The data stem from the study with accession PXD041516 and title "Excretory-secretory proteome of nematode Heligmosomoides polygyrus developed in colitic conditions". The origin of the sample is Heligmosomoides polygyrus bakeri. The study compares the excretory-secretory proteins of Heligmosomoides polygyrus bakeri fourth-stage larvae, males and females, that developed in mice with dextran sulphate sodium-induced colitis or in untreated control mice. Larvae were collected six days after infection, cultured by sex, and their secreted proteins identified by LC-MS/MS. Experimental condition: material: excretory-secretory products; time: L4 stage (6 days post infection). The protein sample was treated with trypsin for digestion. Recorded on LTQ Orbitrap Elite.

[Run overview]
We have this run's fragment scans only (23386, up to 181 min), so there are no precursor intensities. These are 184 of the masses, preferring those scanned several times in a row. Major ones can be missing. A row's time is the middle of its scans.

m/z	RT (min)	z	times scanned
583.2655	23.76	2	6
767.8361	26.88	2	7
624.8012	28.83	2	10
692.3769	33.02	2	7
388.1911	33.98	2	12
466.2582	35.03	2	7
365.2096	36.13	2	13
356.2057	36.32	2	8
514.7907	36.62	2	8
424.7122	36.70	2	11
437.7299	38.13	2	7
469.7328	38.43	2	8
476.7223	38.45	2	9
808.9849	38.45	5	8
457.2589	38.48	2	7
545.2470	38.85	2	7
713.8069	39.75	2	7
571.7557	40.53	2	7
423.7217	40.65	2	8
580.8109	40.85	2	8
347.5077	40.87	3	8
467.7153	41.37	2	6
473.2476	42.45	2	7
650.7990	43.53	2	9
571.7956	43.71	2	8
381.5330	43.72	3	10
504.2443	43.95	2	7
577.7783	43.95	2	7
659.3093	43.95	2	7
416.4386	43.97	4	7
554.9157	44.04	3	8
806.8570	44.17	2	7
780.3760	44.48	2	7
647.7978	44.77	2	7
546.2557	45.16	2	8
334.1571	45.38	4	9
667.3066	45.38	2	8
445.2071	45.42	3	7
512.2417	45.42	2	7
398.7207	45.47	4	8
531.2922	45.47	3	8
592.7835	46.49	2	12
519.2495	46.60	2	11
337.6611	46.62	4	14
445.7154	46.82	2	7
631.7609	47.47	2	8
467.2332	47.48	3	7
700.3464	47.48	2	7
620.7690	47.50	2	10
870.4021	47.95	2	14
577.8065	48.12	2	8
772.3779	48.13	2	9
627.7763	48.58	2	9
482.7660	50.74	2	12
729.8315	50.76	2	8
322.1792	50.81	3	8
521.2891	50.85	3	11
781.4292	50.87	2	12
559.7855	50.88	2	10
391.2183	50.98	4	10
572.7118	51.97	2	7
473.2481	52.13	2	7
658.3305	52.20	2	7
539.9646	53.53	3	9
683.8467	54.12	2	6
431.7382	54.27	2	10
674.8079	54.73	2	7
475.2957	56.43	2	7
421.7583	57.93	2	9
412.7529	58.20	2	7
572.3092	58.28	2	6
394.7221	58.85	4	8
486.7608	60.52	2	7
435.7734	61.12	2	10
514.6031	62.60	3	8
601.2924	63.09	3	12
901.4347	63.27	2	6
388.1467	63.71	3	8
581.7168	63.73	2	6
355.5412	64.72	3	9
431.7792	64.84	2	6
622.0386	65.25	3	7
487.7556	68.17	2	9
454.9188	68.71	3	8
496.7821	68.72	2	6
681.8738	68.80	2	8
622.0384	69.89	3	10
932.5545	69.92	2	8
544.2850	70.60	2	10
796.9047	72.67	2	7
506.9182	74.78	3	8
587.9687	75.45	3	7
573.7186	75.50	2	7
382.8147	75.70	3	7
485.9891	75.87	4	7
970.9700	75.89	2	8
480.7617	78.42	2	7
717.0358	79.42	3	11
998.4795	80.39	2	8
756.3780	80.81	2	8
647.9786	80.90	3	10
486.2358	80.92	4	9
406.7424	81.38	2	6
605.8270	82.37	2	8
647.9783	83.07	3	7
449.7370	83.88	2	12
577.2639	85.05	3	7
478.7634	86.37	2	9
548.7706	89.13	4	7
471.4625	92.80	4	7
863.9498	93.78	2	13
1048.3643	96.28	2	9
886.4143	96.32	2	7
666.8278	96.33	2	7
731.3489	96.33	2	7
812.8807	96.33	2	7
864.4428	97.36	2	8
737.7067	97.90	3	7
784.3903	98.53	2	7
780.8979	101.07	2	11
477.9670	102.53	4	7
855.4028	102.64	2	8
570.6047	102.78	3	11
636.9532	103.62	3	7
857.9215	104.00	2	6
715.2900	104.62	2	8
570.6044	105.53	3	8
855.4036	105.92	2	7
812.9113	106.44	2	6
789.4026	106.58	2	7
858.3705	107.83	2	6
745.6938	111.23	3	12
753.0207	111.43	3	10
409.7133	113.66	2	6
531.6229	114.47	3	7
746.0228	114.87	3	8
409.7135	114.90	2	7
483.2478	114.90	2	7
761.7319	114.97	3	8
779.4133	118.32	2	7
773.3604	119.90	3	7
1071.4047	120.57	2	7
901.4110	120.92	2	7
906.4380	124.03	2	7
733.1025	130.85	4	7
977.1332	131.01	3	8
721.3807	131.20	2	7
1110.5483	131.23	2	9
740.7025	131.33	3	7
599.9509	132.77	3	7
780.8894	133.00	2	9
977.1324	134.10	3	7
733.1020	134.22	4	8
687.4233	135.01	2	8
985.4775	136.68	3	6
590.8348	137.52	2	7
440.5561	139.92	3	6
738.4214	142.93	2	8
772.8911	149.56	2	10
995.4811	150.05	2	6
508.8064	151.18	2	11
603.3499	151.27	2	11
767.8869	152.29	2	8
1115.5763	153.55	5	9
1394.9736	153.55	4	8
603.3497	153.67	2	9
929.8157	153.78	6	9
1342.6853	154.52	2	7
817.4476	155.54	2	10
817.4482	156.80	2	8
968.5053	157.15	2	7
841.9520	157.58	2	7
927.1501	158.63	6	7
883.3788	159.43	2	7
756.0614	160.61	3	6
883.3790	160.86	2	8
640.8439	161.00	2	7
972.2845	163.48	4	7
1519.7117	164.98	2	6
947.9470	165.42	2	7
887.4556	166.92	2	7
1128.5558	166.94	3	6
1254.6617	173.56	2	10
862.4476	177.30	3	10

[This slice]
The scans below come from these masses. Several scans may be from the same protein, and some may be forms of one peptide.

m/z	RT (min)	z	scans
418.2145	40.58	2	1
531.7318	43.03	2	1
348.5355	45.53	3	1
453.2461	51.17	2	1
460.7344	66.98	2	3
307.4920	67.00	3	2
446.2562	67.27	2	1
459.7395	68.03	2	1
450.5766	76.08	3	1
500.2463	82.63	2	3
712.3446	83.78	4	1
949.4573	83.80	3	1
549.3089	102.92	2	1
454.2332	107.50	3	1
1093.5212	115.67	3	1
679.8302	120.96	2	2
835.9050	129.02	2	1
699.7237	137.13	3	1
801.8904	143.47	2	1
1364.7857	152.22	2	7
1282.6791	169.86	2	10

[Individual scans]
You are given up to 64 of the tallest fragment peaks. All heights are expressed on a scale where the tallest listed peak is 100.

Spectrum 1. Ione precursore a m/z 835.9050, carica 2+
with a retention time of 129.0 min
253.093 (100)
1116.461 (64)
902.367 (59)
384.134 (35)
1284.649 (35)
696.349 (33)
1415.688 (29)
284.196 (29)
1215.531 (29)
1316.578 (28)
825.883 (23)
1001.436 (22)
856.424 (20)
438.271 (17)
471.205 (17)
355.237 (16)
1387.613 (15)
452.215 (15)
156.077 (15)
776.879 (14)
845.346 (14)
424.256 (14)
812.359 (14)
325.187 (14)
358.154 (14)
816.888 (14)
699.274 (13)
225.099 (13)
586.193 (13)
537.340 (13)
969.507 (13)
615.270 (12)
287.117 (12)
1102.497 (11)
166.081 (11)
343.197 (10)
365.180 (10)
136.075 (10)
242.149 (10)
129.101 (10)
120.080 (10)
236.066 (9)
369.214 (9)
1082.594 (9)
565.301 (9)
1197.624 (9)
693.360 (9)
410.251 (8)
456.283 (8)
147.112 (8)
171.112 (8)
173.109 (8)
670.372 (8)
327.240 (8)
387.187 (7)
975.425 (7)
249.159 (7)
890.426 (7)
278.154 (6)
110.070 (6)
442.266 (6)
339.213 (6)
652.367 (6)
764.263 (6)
Suggested sequence: DHMSDLLYQLSSMK selected as M+3 (very likely)
From: H(+)-transporting two-sector ATPase (HPBE_LOCUS13670, A0A3P8AYE2)
Marked peaks:
- b2, 253.093
- b3, 384.134
- y11, 1284.649
- y12, 1415.688
- parent-NH3++, 825.883
- y7, 856.424
- y4, 452.215
- y13++, 776.879
- b7, 812.359
- b6, 699.274
- a2, 225.099
- b5, 586.193
- y8, 969.507
- imm. Y, 136.075
- int QL, 242.149
- y1-H2O, 129.101
- y9, 1082.594
- y5, 565.301
- y10, 1197.624
- y6, 693.360
- y1, 147.112
- b8, 975.425
- y2, 278.154
- imm. H, 110.070

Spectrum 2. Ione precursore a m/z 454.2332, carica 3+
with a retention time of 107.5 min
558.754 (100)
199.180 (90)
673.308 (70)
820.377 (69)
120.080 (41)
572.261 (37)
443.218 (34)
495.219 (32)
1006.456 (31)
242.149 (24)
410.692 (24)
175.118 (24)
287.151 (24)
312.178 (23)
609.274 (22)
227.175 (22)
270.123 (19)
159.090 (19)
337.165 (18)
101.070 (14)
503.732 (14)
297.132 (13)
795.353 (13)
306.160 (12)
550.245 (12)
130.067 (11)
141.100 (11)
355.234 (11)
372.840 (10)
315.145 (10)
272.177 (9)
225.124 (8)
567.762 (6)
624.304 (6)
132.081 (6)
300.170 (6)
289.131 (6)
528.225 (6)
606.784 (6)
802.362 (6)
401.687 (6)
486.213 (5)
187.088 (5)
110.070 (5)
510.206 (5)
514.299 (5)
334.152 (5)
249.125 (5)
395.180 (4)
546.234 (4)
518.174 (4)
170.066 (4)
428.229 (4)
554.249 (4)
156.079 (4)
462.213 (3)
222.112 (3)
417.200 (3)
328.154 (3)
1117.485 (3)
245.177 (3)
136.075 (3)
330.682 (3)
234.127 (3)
Suggested sequence: LLQWFTEMHR (near certain)
From: HTH_48 domain-containing protein (A0A183FYI1)
Marked peaks:
- y8-H2O++, 558.754
- a2, 199.180
- y5, 673.308
- y6, 820.377
- imm. F, 120.080
- y4, 572.261
- y3, 443.218
- y7-NH3++, 495.219
- y7, 1006.456
- int LQ, 242.149
- y6++, 410.692
- y1, 175.118
- int QW-CO, 287.151
- y2, 312.178
- b2, 227.175
- imm. W, 159.090
- imm. Q, 101.070
- y7++, 503.732
- int WF-CO, 306.160
- b3, 355.234
- int QW, 315.145
- y8++, 567.762
- y9++, 624.304
- y6-H2O, 802.362
- y6-H2O++, 401.687
- imm. H, 110.070
- int WF, 334.152
- int FT, 249.125
- int LQW, 428.229
- y4-H2O, 554.249
- int QWF, 462.213
- y3++, 222.112
- y5-H2O++, 328.154
- y8-NH3, 1117.485

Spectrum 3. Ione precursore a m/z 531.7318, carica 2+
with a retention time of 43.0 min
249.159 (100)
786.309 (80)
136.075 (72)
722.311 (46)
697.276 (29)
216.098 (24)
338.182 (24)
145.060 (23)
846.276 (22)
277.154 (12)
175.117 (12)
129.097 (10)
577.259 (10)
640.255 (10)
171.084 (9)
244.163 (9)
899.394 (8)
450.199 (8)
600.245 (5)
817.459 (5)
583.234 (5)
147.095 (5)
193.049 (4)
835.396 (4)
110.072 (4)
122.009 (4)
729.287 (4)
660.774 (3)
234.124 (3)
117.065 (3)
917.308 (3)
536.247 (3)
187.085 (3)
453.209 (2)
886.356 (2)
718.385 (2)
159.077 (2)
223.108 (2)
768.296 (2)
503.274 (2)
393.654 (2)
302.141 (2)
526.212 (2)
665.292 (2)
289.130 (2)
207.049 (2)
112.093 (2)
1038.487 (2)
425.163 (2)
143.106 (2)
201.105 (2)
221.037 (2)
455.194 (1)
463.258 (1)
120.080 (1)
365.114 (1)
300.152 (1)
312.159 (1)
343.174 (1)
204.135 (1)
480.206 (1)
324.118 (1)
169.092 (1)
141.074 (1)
Suggested sequence: YIGEM(ox)DYR (near certain)
From: Galectin (HPBE_LOCUS10476, A0A3P7ZLW5)
Marked peaks:
- a2, 249.159
- y6, 786.309
- imm. Y, 136.075
- y6-CH4SO, 722.311
- y2, 338.182
- b2, 277.154
- y1, 175.117
- y7, 899.394
- y7++, 450.199
- y4, 600.245
- y7-CH4SO, 835.396
- y5, 729.287
- y4-CH4SO, 536.247
- y3, 453.209
- y6-H2O, 768.296
- y6++, 393.654
- y5-CH4SO, 665.292

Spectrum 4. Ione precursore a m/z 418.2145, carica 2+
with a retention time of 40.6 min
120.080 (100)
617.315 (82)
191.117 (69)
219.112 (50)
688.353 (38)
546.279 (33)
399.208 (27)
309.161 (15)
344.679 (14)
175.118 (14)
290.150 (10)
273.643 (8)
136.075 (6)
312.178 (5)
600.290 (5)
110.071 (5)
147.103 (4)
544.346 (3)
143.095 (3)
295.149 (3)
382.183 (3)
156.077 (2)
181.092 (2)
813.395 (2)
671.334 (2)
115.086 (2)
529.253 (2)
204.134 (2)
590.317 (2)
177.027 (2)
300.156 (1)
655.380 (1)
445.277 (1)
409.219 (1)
Suggested sequence: FAAFSHR (near certain)
From: Galectin (HPBE_LOCUS10476, A0A3P7ZLW5)
Marked peaks:
- imm. F, 120.080
- y5, 617.315
- a2, 191.117
- b2, 219.112
- y6, 688.353
- y4, 546.279
- y3, 399.208
- y5++, 309.161
- y6++, 344.679
- y1, 175.118
- b3, 290.150
- y4++, 273.643
- y2, 312.178
- y5-NH3, 600.290
- imm. H, 110.071
- y2-NH3, 295.149
- y3-NH3, 382.183
- y4-NH3, 529.253
- y5-H2O++, 300.156

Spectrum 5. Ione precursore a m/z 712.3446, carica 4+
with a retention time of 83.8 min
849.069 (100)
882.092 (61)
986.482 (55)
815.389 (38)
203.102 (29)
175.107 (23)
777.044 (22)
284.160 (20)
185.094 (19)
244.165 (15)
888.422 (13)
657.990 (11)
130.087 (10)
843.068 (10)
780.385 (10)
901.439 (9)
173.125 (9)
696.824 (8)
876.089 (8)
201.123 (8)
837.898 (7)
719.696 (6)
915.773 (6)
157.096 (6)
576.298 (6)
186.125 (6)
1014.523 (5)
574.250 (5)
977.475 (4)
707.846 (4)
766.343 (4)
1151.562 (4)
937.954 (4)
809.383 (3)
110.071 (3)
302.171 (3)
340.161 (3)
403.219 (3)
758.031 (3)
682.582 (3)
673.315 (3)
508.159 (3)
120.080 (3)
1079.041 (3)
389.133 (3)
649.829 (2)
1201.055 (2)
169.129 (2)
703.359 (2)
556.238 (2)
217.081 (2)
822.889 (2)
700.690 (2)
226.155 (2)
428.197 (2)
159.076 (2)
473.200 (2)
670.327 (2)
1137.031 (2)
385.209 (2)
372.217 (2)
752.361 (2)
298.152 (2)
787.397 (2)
Suggested sequence: TTVTDGDGKPVTDGGFFHINQTGEQPK (near certain)
From: C1q domain-containing protein (HPBE_LOCUS13512, A0A183FY25)
Marked peaks:
- y24+++, 849.069
- y25+++, 882.092
- y18++, 986.482
- y23+++, 815.389
- b2, 203.102
- a2, 175.107
- y22+++, 777.044
- b3-H2O, 284.160
- b2-H2O, 185.094
- y2, 244.165
- y16++, 888.422
- y18+++, 657.990
- y1-NH3, 130.087
- y14++, 780.385
- y8, 901.439
- int TV, 201.123
- y15++, 837.898
- y20+++, 719.696
- y26+++, 915.773
- y10++, 576.298
- int GK, 186.125
- y9, 1014.523
- y18-H2O++, 977.475
- parent-H2O++++, 707.846
- b16-NH3++, 766.343
- y17++, 937.954
- imm. H, 110.071
- b3, 302.171
- b4, 403.219
- y21+++, 758.031
- imm. F, 120.080
- y20++, 1079.041
- int TDGD, 389.133
- y11++, 649.829
- int TD, 217.081
- y19+++, 700.690
- y2-H2O, 226.155
- int TG, 159.076
- b4-H2O, 385.209
- y7, 787.397

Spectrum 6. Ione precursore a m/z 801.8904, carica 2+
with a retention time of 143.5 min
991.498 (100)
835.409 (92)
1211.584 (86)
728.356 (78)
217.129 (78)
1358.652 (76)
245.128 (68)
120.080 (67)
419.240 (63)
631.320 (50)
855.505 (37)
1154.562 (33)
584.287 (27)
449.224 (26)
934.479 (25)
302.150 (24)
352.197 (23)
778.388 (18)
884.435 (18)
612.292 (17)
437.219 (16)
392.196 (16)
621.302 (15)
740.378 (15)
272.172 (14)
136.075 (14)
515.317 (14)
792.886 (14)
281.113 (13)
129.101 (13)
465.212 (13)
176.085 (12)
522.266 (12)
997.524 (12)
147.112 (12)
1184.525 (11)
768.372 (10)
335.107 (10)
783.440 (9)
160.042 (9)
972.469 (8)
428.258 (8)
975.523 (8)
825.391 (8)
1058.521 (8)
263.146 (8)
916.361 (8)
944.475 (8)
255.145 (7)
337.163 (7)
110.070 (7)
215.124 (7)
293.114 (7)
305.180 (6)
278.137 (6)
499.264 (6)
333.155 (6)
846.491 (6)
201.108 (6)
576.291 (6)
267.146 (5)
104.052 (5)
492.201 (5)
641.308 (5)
Suggested sequence: FPFGYGVGFPDFPR (near certain)
From: C1q domain-containing protein (HPBE_LOCUS13512, A0A183FY25)
Marked peaks:
- y9, 991.498
- y7, 835.409
- y11, 1211.584
- y13++, 728.356
- y12, 1358.652
- b2, 245.128
- imm. F, 120.080
- y3, 419.240
- y5, 631.320
- y10, 1154.562
- y8, 934.479
- int PFG, 302.150
- y6, 778.388
- b3, 392.196
- int PFGYGV, 621.302
- a7, 740.378
- y2, 272.172
- imm. Y, 136.075
- parent-H2O++, 792.886
- int PFGY, 465.212
- b7, 768.372
- b9, 972.469
- b8, 825.391
- y2-NH3, 255.145

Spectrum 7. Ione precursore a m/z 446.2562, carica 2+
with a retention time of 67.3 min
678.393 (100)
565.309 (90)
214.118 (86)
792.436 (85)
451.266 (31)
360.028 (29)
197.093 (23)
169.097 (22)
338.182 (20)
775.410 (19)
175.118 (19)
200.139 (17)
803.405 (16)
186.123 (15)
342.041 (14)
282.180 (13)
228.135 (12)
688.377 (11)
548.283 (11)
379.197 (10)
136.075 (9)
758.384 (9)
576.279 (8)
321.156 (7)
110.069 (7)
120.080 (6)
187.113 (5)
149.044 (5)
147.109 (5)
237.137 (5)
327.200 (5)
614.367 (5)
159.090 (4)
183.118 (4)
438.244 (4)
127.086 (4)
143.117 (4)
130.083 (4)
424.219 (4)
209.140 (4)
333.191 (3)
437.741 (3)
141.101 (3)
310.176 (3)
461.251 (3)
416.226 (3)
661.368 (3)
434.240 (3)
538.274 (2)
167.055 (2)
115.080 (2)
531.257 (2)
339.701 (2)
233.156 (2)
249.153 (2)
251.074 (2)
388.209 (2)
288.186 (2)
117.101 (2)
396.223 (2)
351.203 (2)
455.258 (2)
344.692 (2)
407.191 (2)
Suggested sequence: VNINLYR (near certain)
From: Galectin (HPBE_LOCUS10476, A0A3P7ZLW5)
Marked peaks:
- y5, 678.393
- y4, 565.309
- b2, 214.118
- y6, 792.436
- y3, 451.266
- b2-NH3, 197.093
- y2, 338.182
- y6-NH3, 775.410
- y1, 175.118
- int NI-CO, 200.139
- a2, 186.123
- int NI, 228.135
- y4-NH3, 548.283
- imm. Y, 136.075
- y2-NH3, 321.156
- b3, 327.200
- b4-NH3, 424.219
- parent-NH3++, 437.741
- b3-NH3, 310.176
- y5-NH3, 661.368
- y3-NH3, 434.240
- y5++, 339.701
- y6-NH3++, 388.209
- int NINL, 455.258

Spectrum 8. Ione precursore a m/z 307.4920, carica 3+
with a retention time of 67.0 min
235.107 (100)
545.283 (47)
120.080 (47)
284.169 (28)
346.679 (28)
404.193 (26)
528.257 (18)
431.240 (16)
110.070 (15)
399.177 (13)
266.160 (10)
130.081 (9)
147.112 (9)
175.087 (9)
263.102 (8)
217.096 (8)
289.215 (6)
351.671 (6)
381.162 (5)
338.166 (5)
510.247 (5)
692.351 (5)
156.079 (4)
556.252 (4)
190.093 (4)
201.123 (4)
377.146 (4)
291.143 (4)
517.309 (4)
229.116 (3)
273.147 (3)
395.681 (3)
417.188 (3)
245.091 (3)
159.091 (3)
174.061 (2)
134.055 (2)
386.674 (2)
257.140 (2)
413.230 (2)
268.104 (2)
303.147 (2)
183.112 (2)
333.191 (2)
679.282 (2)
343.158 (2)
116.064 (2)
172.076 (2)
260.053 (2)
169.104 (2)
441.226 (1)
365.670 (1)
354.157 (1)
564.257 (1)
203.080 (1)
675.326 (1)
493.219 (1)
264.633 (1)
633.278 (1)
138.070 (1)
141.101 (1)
Suggested sequence: IDFNFHK (near certain)
From: Galectin (HPBE_LOCUS10476, A0A3P7ZLW5)
Marked peaks:
- int DF-CO, 235.107
- y4, 545.283
- imm. F, 120.080
- y2, 284.169
- y5++, 346.679
- y6++, 404.193
- y4-NH3, 528.257
- y3, 431.240
- imm. H, 110.070
- int NFH, 399.177
- y2-H2O, 266.160
- y1, 147.112
- int DF, 263.102
- y5-NH3++, 338.166
- y5, 692.351
- a2, 201.123
- int DFN, 377.146
- b2, 229.116
- y4++, 273.147
- y6-NH3++, 395.681
- y3-H2O, 413.230
- y5-NH3, 675.326
- y4-NH3++, 264.633

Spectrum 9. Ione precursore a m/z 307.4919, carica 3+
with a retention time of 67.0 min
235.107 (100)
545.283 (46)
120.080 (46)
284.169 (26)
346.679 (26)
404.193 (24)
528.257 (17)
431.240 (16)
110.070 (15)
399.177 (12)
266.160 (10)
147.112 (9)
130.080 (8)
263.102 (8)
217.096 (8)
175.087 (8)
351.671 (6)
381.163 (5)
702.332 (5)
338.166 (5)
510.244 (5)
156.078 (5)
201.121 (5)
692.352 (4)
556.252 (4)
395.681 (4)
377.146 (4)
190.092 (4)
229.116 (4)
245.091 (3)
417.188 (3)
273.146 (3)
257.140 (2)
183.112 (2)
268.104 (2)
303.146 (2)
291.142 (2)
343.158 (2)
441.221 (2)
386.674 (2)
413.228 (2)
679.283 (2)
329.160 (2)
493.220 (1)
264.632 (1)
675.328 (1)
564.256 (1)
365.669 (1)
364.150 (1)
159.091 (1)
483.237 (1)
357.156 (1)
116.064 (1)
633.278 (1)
The same precursor as scan 8 and at about the same time. The peaks in common include scan 8's y1, y2, y3, y4, y4++, y5, y5++ and y6++.
Suggested sequence: IDFNFHK (near certain)
From: Galectin (HPBE_LOCUS10476, A0A3P7ZLW5)
Marked peaks:
- int DF-CO, 235.107
- y4, 545.283
- imm. F, 120.080
- y2, 284.169
- y5++, 346.679
- y6++, 404.193
- y4-NH3, 528.257
- y3, 431.240
- imm. H, 110.070
- int NFH, 399.177
- y2-H2O, 266.160
- y1, 147.112
- int DF, 263.102
- y5-NH3++, 338.166
- a2, 201.121
- y5, 692.352
- y6-NH3++, 395.681
- int DFN, 377.146
- b2, 229.116
- y4++, 273.146
- y3-H2O, 413.228
- y4-NH3++, 264.632
- y5-NH3, 675.328

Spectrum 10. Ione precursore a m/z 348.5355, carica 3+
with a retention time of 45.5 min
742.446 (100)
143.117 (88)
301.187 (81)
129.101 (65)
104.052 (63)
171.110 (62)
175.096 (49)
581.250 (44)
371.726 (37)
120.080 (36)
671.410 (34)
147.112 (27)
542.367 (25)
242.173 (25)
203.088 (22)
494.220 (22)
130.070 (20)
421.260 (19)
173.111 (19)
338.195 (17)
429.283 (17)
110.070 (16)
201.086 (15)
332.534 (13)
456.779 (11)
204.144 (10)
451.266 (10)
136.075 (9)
Suggested sequence: MAVAELKPGK (near certain)
From: Galectin (HPBE_LOCUS10476, A0A3P7ZLW5)
Marked peaks:
- y7, 742.446
- y3, 301.187
- y1-H2O, 129.101
- imm. M, 104.052
- y7++, 371.726
- y6, 671.410
- y1, 147.112
- y5, 542.367
- b2, 203.088
- y8++, 421.260
- y4, 429.283
- int AE, 201.086
- y9++, 456.779

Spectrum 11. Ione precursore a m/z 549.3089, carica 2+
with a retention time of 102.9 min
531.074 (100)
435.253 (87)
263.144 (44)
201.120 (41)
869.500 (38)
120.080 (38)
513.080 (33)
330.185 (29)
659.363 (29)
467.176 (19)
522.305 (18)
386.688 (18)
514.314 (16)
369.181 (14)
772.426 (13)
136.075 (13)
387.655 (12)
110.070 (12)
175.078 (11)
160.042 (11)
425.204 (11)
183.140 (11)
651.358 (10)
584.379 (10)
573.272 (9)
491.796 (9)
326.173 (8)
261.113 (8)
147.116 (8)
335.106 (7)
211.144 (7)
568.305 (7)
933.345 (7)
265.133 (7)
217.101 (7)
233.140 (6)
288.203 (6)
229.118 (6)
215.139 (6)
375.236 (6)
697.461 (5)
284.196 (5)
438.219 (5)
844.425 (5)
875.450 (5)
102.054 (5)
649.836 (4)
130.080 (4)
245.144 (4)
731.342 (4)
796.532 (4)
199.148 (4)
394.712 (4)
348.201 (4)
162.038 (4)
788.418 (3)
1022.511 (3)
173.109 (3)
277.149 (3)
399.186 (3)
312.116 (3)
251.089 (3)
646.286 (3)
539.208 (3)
Suggested sequence: DLPLHFSIR (near certain)
From: Galectin (HPBE_LOCUS10476, A0A3P7ZLW5)
Marked peaks:
- y7++, 435.253
- y7, 869.500
- imm. F, 120.080
- y5++, 330.185
- y5, 659.363
- y4, 522.305
- imm. H, 110.070
- y8++, 491.796
- b3, 326.173
- y2, 288.203
- b2, 229.118
- y3, 375.236
- int PLH, 348.201

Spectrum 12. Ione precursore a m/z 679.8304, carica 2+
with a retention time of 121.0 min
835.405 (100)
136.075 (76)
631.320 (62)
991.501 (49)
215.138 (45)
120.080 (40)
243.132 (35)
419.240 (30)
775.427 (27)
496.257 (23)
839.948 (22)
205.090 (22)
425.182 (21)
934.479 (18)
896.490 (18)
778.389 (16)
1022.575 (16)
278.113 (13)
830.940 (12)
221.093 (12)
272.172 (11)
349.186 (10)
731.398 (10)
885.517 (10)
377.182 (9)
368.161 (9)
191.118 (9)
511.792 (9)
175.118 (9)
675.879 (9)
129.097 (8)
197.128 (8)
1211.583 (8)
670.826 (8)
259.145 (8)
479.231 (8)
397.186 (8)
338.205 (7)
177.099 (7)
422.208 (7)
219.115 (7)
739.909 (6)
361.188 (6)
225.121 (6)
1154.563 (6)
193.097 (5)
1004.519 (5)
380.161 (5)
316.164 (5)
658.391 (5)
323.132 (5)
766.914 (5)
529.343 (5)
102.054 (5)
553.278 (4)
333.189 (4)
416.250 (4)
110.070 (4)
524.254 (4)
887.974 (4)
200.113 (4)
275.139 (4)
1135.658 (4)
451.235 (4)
Against scan 6, the neutral mass is about 244.12 Da lighter. The peaks in common include that scan's y3, y5, y6, y7, y8, y9, y10 and y11. Moved by the same mass: scan 6's b7 to 524.254 (b5 here).
Suggested sequence: FGYGVGFPDFPR (near certain)
From: C1q domain-containing protein (HPBE_LOCUS13512, A0A183FY25)
Marked peaks:
- y7, 835.405
- imm. Y, 136.075
- y5, 631.320
- y9, 991.501
- imm. F, 120.080
- y3, 419.240
- y9++, 496.257
- b4, 425.182
- y8, 934.479
- y6, 778.389
- int GYG, 278.113
- int GY, 221.093
- y2, 272.172
- int GYGV, 377.182
- b3, 368.161
- y1, 175.118
- y11, 1211.583
- parent-H2O++, 670.826
- a4, 397.186
- a2, 177.099
- int GVGF, 361.188
- y10, 1154.563
- int GY-CO, 193.097
- b5, 524.254

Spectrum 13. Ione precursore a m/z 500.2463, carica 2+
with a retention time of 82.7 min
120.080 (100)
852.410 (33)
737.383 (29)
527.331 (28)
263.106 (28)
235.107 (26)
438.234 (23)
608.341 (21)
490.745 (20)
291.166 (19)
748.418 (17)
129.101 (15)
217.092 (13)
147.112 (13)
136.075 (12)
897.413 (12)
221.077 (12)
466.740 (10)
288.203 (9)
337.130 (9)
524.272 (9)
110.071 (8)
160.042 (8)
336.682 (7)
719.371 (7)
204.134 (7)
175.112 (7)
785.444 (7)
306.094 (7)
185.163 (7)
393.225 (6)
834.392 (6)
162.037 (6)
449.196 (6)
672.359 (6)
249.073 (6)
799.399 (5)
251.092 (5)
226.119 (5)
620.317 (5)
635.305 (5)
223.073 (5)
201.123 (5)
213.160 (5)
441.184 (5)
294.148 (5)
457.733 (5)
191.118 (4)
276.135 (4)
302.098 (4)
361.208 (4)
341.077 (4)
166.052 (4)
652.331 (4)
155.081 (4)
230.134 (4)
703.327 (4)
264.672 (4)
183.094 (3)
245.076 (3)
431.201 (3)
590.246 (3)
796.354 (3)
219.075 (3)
Suggested sequence: FDEGIFSGK (very likely)
From: Galectin (HPBE_LOCUS10476, A0A3P7ZLW5)
Marked peaks:
- imm. F, 120.080
- y8, 852.410
- y7, 737.383
- b2, 263.106
- a2, 235.107
- y4, 438.234
- y6, 608.341
- y3, 291.166
- y1-H2O, 129.101
- y1, 147.112
- y7-H2O, 719.371
- y2, 204.134
- y8-H2O, 834.392
- int DEG, 302.098
- int DE, 245.076
- b7, 796.354

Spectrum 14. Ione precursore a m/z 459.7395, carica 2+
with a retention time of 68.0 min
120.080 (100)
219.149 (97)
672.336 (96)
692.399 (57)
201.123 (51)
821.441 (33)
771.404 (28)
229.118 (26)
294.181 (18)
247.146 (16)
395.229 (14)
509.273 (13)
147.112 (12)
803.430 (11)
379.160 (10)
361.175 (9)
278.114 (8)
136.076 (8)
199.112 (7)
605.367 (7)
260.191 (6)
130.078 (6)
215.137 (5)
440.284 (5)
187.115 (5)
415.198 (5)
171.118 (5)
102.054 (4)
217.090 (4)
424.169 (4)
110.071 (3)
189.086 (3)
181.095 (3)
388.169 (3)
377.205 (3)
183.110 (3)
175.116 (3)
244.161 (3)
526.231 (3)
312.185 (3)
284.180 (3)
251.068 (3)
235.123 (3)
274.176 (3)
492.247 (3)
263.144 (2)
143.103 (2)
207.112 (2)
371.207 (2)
Suggested sequence: FVYNTFK (near certain)
From: Galectin (HPBE_LOCUS10476, A0A3P7ZLW5)
Marked peaks:
- imm. F, 120.080
- a2, 219.149
- y5, 672.336
- y6, 771.404
- y2, 294.181
- b2, 247.146
- y3, 395.229
- y4, 509.273
- y1, 147.112
- int YNT, 379.160
- int YN, 278.114
- imm. Y, 136.076
- y6-H2O++, 377.205
- int YNTF, 526.231
- y4-NH3, 492.247

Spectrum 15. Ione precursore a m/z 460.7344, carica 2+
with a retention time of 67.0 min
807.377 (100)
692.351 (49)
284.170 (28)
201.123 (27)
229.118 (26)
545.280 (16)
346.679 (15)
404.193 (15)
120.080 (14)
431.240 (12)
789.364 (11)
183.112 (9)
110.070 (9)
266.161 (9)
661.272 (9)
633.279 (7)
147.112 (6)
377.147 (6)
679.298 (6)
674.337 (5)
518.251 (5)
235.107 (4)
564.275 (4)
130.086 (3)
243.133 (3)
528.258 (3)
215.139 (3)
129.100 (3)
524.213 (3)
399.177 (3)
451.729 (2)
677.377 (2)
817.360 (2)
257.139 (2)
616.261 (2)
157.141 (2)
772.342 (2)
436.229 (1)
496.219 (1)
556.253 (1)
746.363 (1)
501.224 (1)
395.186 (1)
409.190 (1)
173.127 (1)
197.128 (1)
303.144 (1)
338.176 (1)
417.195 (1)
The same neutral mass as scan 8, at another charge and at about the same time. Recurring here: scan 8's b2, y1, y2, y3, y4, y5, y5++ and y6++.
Suggested sequence: IDFNFHK (near certain)
From: Galectin (HPBE_LOCUS10476, A0A3P7ZLW5)
Marked peaks:
- y6, 807.377
- y5, 692.351
- y2, 284.170
- a2, 201.123
- b2, 229.118
- y4, 545.280
- y5++, 346.679
- y6++, 404.193
- imm. F, 120.080
- y3, 431.240
- y6-H2O, 789.364
- imm. H, 110.070
- y2-H2O, 266.161
- y1, 147.112
- int DFN, 377.147
- y1-NH3, 130.086
- y4-NH3, 528.258
- int DFNF, 524.213
- int NFH, 399.177
- parent-H2O++, 451.729
- y6-H2O++, 395.186

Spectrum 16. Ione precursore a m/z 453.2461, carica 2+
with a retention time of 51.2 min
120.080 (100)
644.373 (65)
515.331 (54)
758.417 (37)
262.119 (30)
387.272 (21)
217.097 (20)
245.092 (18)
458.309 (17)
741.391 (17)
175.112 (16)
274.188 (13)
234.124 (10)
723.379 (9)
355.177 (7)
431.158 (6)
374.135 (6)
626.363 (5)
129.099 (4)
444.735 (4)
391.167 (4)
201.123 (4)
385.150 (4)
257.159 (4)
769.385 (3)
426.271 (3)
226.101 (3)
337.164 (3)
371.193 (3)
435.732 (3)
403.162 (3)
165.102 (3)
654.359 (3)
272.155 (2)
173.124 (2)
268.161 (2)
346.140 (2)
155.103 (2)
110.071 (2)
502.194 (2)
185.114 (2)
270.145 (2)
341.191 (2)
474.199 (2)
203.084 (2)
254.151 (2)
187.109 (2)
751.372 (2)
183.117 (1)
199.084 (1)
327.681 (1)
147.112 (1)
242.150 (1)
Suggested sequence: FNEGAIVR (near certain)
From: Galectin (HPBE_LOCUS10476, A0A3P7ZLW5)
Marked peaks:
- imm. F, 120.080
- y6, 644.373
- y5, 515.331
- y7, 758.417
- b2, 262.119
- y3, 387.272
- b2-NH3, 245.092
- y4, 458.309
- y7-NH3, 741.391
- y2, 274.188
- a2, 234.124
- b4-NH3, 431.158
- b3-NH3, 374.135
- y6-H2O, 626.363
- parent-NH3++, 444.735
- y2-NH3, 257.159
- int EGAI, 371.193
- b5-NH3, 502.194
- int GAI, 242.150

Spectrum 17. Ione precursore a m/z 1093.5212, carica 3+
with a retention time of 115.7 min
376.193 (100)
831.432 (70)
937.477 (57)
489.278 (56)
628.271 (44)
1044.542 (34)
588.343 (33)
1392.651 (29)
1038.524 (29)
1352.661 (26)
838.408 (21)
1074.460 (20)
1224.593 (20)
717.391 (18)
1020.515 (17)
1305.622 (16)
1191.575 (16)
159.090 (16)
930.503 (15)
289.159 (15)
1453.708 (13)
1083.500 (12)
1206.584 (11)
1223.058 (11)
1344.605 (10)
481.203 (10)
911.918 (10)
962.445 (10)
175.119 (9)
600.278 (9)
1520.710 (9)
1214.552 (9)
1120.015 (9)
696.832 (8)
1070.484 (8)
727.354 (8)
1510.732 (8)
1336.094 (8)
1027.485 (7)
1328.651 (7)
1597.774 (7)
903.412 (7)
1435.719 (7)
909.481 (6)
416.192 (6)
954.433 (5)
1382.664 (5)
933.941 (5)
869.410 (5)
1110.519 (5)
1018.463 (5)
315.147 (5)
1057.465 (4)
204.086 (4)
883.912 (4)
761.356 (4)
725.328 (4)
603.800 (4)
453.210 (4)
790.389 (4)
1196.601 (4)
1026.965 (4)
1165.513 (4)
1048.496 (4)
Suggested sequence: unassigned

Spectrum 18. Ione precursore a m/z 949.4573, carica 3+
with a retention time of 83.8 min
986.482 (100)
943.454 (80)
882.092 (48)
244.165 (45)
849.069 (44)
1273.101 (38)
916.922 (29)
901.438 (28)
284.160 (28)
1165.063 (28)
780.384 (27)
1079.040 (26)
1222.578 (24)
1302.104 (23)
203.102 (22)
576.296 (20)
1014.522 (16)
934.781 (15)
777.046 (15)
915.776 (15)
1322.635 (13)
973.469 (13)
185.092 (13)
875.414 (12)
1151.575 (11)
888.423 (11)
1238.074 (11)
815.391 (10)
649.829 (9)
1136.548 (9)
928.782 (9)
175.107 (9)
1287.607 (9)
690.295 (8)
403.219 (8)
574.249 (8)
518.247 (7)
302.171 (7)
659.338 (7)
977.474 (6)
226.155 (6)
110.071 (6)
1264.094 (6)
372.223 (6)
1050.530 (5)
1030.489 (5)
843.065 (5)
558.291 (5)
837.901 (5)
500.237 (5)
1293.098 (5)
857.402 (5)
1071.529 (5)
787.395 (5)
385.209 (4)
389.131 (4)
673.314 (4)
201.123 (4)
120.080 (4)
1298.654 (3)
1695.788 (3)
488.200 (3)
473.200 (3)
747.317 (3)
Same neutral mass as scan 5, in a different charge state and at about the same time. Recurring here: that scan's y14++, y15++, y16++, y18++, y20++, y24+++, y25+++ and y26+++.
Suggested sequence: TTVTDGDGKPVTDGGFFHINQTGEQPK (near certain)
From: C1q domain-containing protein (HPBE_LOCUS13512, A0A183FY25)
Marked peaks:
- y18++, 986.482
- parent-H2O+++, 943.454
- y25+++, 882.092
- y2, 244.165
- y24+++, 849.069
- y24++, 1273.101
- b18++, 916.922
- y8, 901.438
- b3-H2O, 284.160
- y22++, 1165.063
- y14++, 780.384
- y20++, 1079.040
- y23++, 1222.578
- b25++, 1302.104
- b2, 203.102
- y10++, 576.296
- y9, 1014.522
- y26+++, 915.776
- y25++, 1322.635
- b19++, 973.469
- b2-H2O, 185.092
- b9, 875.414
- y10, 1151.575
- y16++, 888.423
- b24++, 1238.074
- y11++, 649.829
- y21++, 1136.548
- a2, 175.107
- b13, 1287.607
- b7, 690.295
- b4, 403.219
- b5, 518.247
- b3, 302.171
- y6, 659.338
- y18-H2O++, 977.474
- y2-H2O, 226.155
- imm. H, 110.071
- y24-H2O++, 1264.094
- y3, 372.223
- y19++, 1050.530
- b20++, 1030.489
- y5, 558.291
- y15++, 837.901
- b5-H2O, 500.237
- b25-H2O++, 1293.098
- b9-H2O, 857.402
- b11, 1071.529
- y7, 787.395
- b4-H2O, 385.209
- int TDGD, 389.131
- int TV, 201.123
- imm. F, 120.080
- y11, 1298.654
- b17, 1695.788
- b8, 747.317

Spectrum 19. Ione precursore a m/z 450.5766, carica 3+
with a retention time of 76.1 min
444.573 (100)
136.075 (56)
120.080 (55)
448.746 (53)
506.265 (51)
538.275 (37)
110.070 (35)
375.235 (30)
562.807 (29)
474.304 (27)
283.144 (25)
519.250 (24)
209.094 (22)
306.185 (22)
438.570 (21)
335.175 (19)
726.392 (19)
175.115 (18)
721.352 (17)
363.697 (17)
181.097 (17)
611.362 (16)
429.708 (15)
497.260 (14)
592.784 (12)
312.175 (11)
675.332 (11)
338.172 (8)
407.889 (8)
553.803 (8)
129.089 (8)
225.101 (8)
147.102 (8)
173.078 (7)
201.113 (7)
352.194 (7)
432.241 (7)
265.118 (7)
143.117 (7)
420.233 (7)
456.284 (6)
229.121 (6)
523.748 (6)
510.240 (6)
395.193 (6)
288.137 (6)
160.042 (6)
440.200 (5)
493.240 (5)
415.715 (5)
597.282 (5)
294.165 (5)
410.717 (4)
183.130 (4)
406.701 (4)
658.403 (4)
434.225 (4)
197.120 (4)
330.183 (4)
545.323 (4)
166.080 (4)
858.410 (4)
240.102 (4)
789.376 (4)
Suggested sequence: QPLDGIDHVSIR (near certain)
From: Galectin (HPBE_LOCUS10476, A0A3P7ZLW5)
Marked peaks:
- parent-H2O+++, 444.573
- y8++, 448.746
- y9++, 506.265
- imm. H, 110.070
- y3, 375.235
- y10++, 562.807
- y4, 474.304
- b2-NH3, 209.094
- y5++, 306.185
- y6, 726.392
- b7-H2O, 721.352
- y6++, 363.697
- y5, 611.362
- b8-H2O++, 429.708
- y9-H2O++, 497.260
- y11+++, 407.889
- y10-H2O++, 553.803
- b5-H2O, 493.240
- b8-H2O, 858.410

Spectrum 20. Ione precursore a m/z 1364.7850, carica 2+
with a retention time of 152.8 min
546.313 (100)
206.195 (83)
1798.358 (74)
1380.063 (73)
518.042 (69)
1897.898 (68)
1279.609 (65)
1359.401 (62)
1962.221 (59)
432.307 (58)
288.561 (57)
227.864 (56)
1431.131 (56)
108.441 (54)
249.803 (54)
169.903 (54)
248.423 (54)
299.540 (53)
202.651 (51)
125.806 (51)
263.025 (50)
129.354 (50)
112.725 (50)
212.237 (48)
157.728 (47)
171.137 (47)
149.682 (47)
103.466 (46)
Suggested sequence: not identified

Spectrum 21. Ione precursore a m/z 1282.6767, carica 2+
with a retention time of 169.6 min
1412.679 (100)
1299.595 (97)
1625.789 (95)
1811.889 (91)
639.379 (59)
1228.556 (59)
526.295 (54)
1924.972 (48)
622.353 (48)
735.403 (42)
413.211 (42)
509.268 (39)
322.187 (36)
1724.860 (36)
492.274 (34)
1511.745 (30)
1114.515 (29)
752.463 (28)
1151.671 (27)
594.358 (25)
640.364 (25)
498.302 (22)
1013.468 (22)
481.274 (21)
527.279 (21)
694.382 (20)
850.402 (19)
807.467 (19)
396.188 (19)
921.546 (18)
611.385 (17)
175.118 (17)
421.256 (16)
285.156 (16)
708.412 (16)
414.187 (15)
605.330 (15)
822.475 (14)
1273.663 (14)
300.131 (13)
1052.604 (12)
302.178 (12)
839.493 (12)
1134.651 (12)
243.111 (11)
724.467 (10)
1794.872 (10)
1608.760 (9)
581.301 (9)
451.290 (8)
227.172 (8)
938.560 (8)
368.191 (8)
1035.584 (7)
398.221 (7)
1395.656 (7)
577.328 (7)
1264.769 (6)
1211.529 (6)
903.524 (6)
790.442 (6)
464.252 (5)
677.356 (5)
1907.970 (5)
Suggested sequence: no confident match

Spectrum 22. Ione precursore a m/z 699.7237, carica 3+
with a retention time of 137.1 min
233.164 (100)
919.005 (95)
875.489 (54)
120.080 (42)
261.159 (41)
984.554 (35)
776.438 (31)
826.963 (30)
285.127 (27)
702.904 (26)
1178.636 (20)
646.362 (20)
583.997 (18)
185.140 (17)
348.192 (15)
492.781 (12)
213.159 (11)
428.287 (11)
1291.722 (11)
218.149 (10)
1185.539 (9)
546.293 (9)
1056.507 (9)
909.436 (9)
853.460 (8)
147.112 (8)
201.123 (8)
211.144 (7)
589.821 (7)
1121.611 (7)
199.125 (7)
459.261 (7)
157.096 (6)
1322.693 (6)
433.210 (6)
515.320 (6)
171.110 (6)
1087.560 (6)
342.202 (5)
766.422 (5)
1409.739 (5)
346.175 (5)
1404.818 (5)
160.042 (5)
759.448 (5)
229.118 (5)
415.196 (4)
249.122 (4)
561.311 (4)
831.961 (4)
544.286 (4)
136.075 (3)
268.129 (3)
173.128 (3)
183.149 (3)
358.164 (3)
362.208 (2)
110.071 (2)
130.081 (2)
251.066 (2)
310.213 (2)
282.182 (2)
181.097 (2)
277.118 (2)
Suggested sequence: FISPTFLIGHPQIMSPLAK (near certain)
From: Lysine--tRNA ligase (HPBE_LOCUS15254, A0A3P7ZK18)
Marked peaks:
- a2, 233.164
- y17++, 919.005
- y16++, 875.489
- imm. F, 120.080
- b2, 261.159
- y9, 984.554
- y14++, 776.438
- y15++, 826.963
- y13++, 702.904
- y11, 1178.636
- y6, 646.362
- y16+++, 583.997
- b3, 348.192
- y9++, 492.781
- y4, 428.287
- y12, 1291.722
- y2, 218.149
- b5, 546.293
- y1, 147.112
- y2-NH3, 201.123
- int PL, 211.144
- y11++, 589.821
- y10, 1121.611
- int PTFL, 459.261
- int SPTF, 433.210
- y5, 515.320
- int PTF, 346.175
- y7, 759.448
- int TF, 249.122
- y10++, 561.311
- int PL-CO, 183.149
- int TFL, 362.208
- imm. H, 110.071
- int PLA, 282.182

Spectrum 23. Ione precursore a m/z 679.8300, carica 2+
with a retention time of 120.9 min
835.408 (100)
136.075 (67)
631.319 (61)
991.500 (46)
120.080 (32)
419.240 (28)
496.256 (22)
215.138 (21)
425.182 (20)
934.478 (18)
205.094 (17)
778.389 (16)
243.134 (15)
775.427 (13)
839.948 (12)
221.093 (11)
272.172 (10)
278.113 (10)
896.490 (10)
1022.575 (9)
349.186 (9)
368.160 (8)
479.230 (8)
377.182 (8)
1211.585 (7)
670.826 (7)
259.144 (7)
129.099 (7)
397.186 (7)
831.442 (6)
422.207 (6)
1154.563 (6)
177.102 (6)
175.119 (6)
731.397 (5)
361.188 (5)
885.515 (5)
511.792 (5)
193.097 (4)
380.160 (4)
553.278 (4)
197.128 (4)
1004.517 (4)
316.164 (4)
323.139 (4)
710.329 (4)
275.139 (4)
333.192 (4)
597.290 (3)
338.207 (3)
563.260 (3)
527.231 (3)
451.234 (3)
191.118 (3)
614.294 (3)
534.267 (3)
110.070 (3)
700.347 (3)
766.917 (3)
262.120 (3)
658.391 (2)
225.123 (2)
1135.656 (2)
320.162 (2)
Same precursor as scan 12 and at about the same time. Recurring here: that scan's y5, y6, y7, y8, y9, y9++, y10 and y11.
Suggested sequence: FGYGVGFPDFPR (near certain)
From: C1q domain-containing protein (HPBE_LOCUS13512, A0A183FY25)
Marked peaks:
- y7, 835.408
- imm. Y, 136.075
- y5, 631.319
- y9, 991.500
- imm. F, 120.080
- y3, 419.240
- y9++, 496.256
- b4, 425.182
- y8, 934.478
- y6, 778.389
- int GY, 221.093
- y2, 272.172
- int GYG, 278.113
- b3, 368.160
- int GYGV, 377.182
- y11, 1211.585
- parent-H2O++, 670.826
- a4, 397.186
- y10, 1154.563
- a2, 177.102
- y1, 175.119
- int GVGF, 361.188
- int GY-CO, 193.097
- b7-H2O, 710.329
- y11-H2O++, 597.290
- b6-H2O, 563.260
- y5-NH3, 614.294
- y4, 534.267
- int YGV, 320.162

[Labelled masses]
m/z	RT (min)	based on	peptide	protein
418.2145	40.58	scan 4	FAAFSHR	Galectin (A0A3P7ZLW5)
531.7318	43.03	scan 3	YIGEM(ox)DYR	Galectin (A0A3P7ZLW5)
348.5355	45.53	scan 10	MAVAELKPGK	Galectin (A0A3P7ZLW5)
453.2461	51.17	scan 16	FNEGAIVR	Galectin (A0A3P7ZLW5)
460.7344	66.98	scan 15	IDFNFHK	Galectin (A0A3P7ZLW5)
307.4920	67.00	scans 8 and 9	IDFNFHK	Galectin (A0A3P7ZLW5)
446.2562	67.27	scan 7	VNINLYR	Galectin (A0A3P7ZLW5)
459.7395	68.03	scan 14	FVYNTFK	Galectin (A0A3P7ZLW5)
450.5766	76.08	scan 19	QPLDGIDHVSIR	Galectin (A0A3P7ZLW5)
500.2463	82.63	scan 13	FDEGIFSGK	Galectin (A0A3P7ZLW5)
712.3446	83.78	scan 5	TTVTDGDGKPVTDGGFFHINQTGEQPK	C1q domain-containing protein (A0A183FY25)
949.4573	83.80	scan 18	TTVTDGDGKPVTDGGFFHINQTGEQPK	C1q domain-containing protein (A0A183FY25)
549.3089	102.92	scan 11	DLPLHFSIR	Galectin (A0A3P7ZLW5)
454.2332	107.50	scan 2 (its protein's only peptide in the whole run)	LLQWFTEMHR	HTH_48 domain-containing protein (A0A183FYI1) (rests on one peptide)
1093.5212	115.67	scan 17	not assigned	-
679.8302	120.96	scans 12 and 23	FGYGVGFPDFPR	C1q domain-containing protein (A0A183FY25)
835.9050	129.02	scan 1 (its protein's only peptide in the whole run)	DHMSDLLYQLSSMK selected as M+3	H(+)-transporting two-sector ATPase (A0A3P8AYE2) (rests on one peptide)
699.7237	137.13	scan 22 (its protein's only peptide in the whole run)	FISPTFLIGHPQIMSPLAK	Lysine--tRNA ligase (A0A3P7ZK18) (rests on one peptide)
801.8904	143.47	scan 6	FPFGYGVGFPDFPR	C1q domain-containing protein (A0A183FY25)
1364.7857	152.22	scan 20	not assigned	-
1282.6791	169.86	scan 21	not assigned	-

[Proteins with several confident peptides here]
- Scans 3, 4, 7, 8, 9, 10, 11, 13, 14, 15, 16 and 19: 10 peptides of Galectin (HPBE_LOCUS10476, A0A3P7ZLW5). These scans cover residues 23-30, 60-66, 73-97, 145-156, 177-186, 199-205, 218-225 and 270-276 of its 317 residues.
- Scans 5, 6, 12, 18 and 23: 3 peptides of C1q domain-containing protein (HPBE_LOCUS13512, A0A183FY25). These scans cover residues 24-37 and 137-163 of its 195 residues.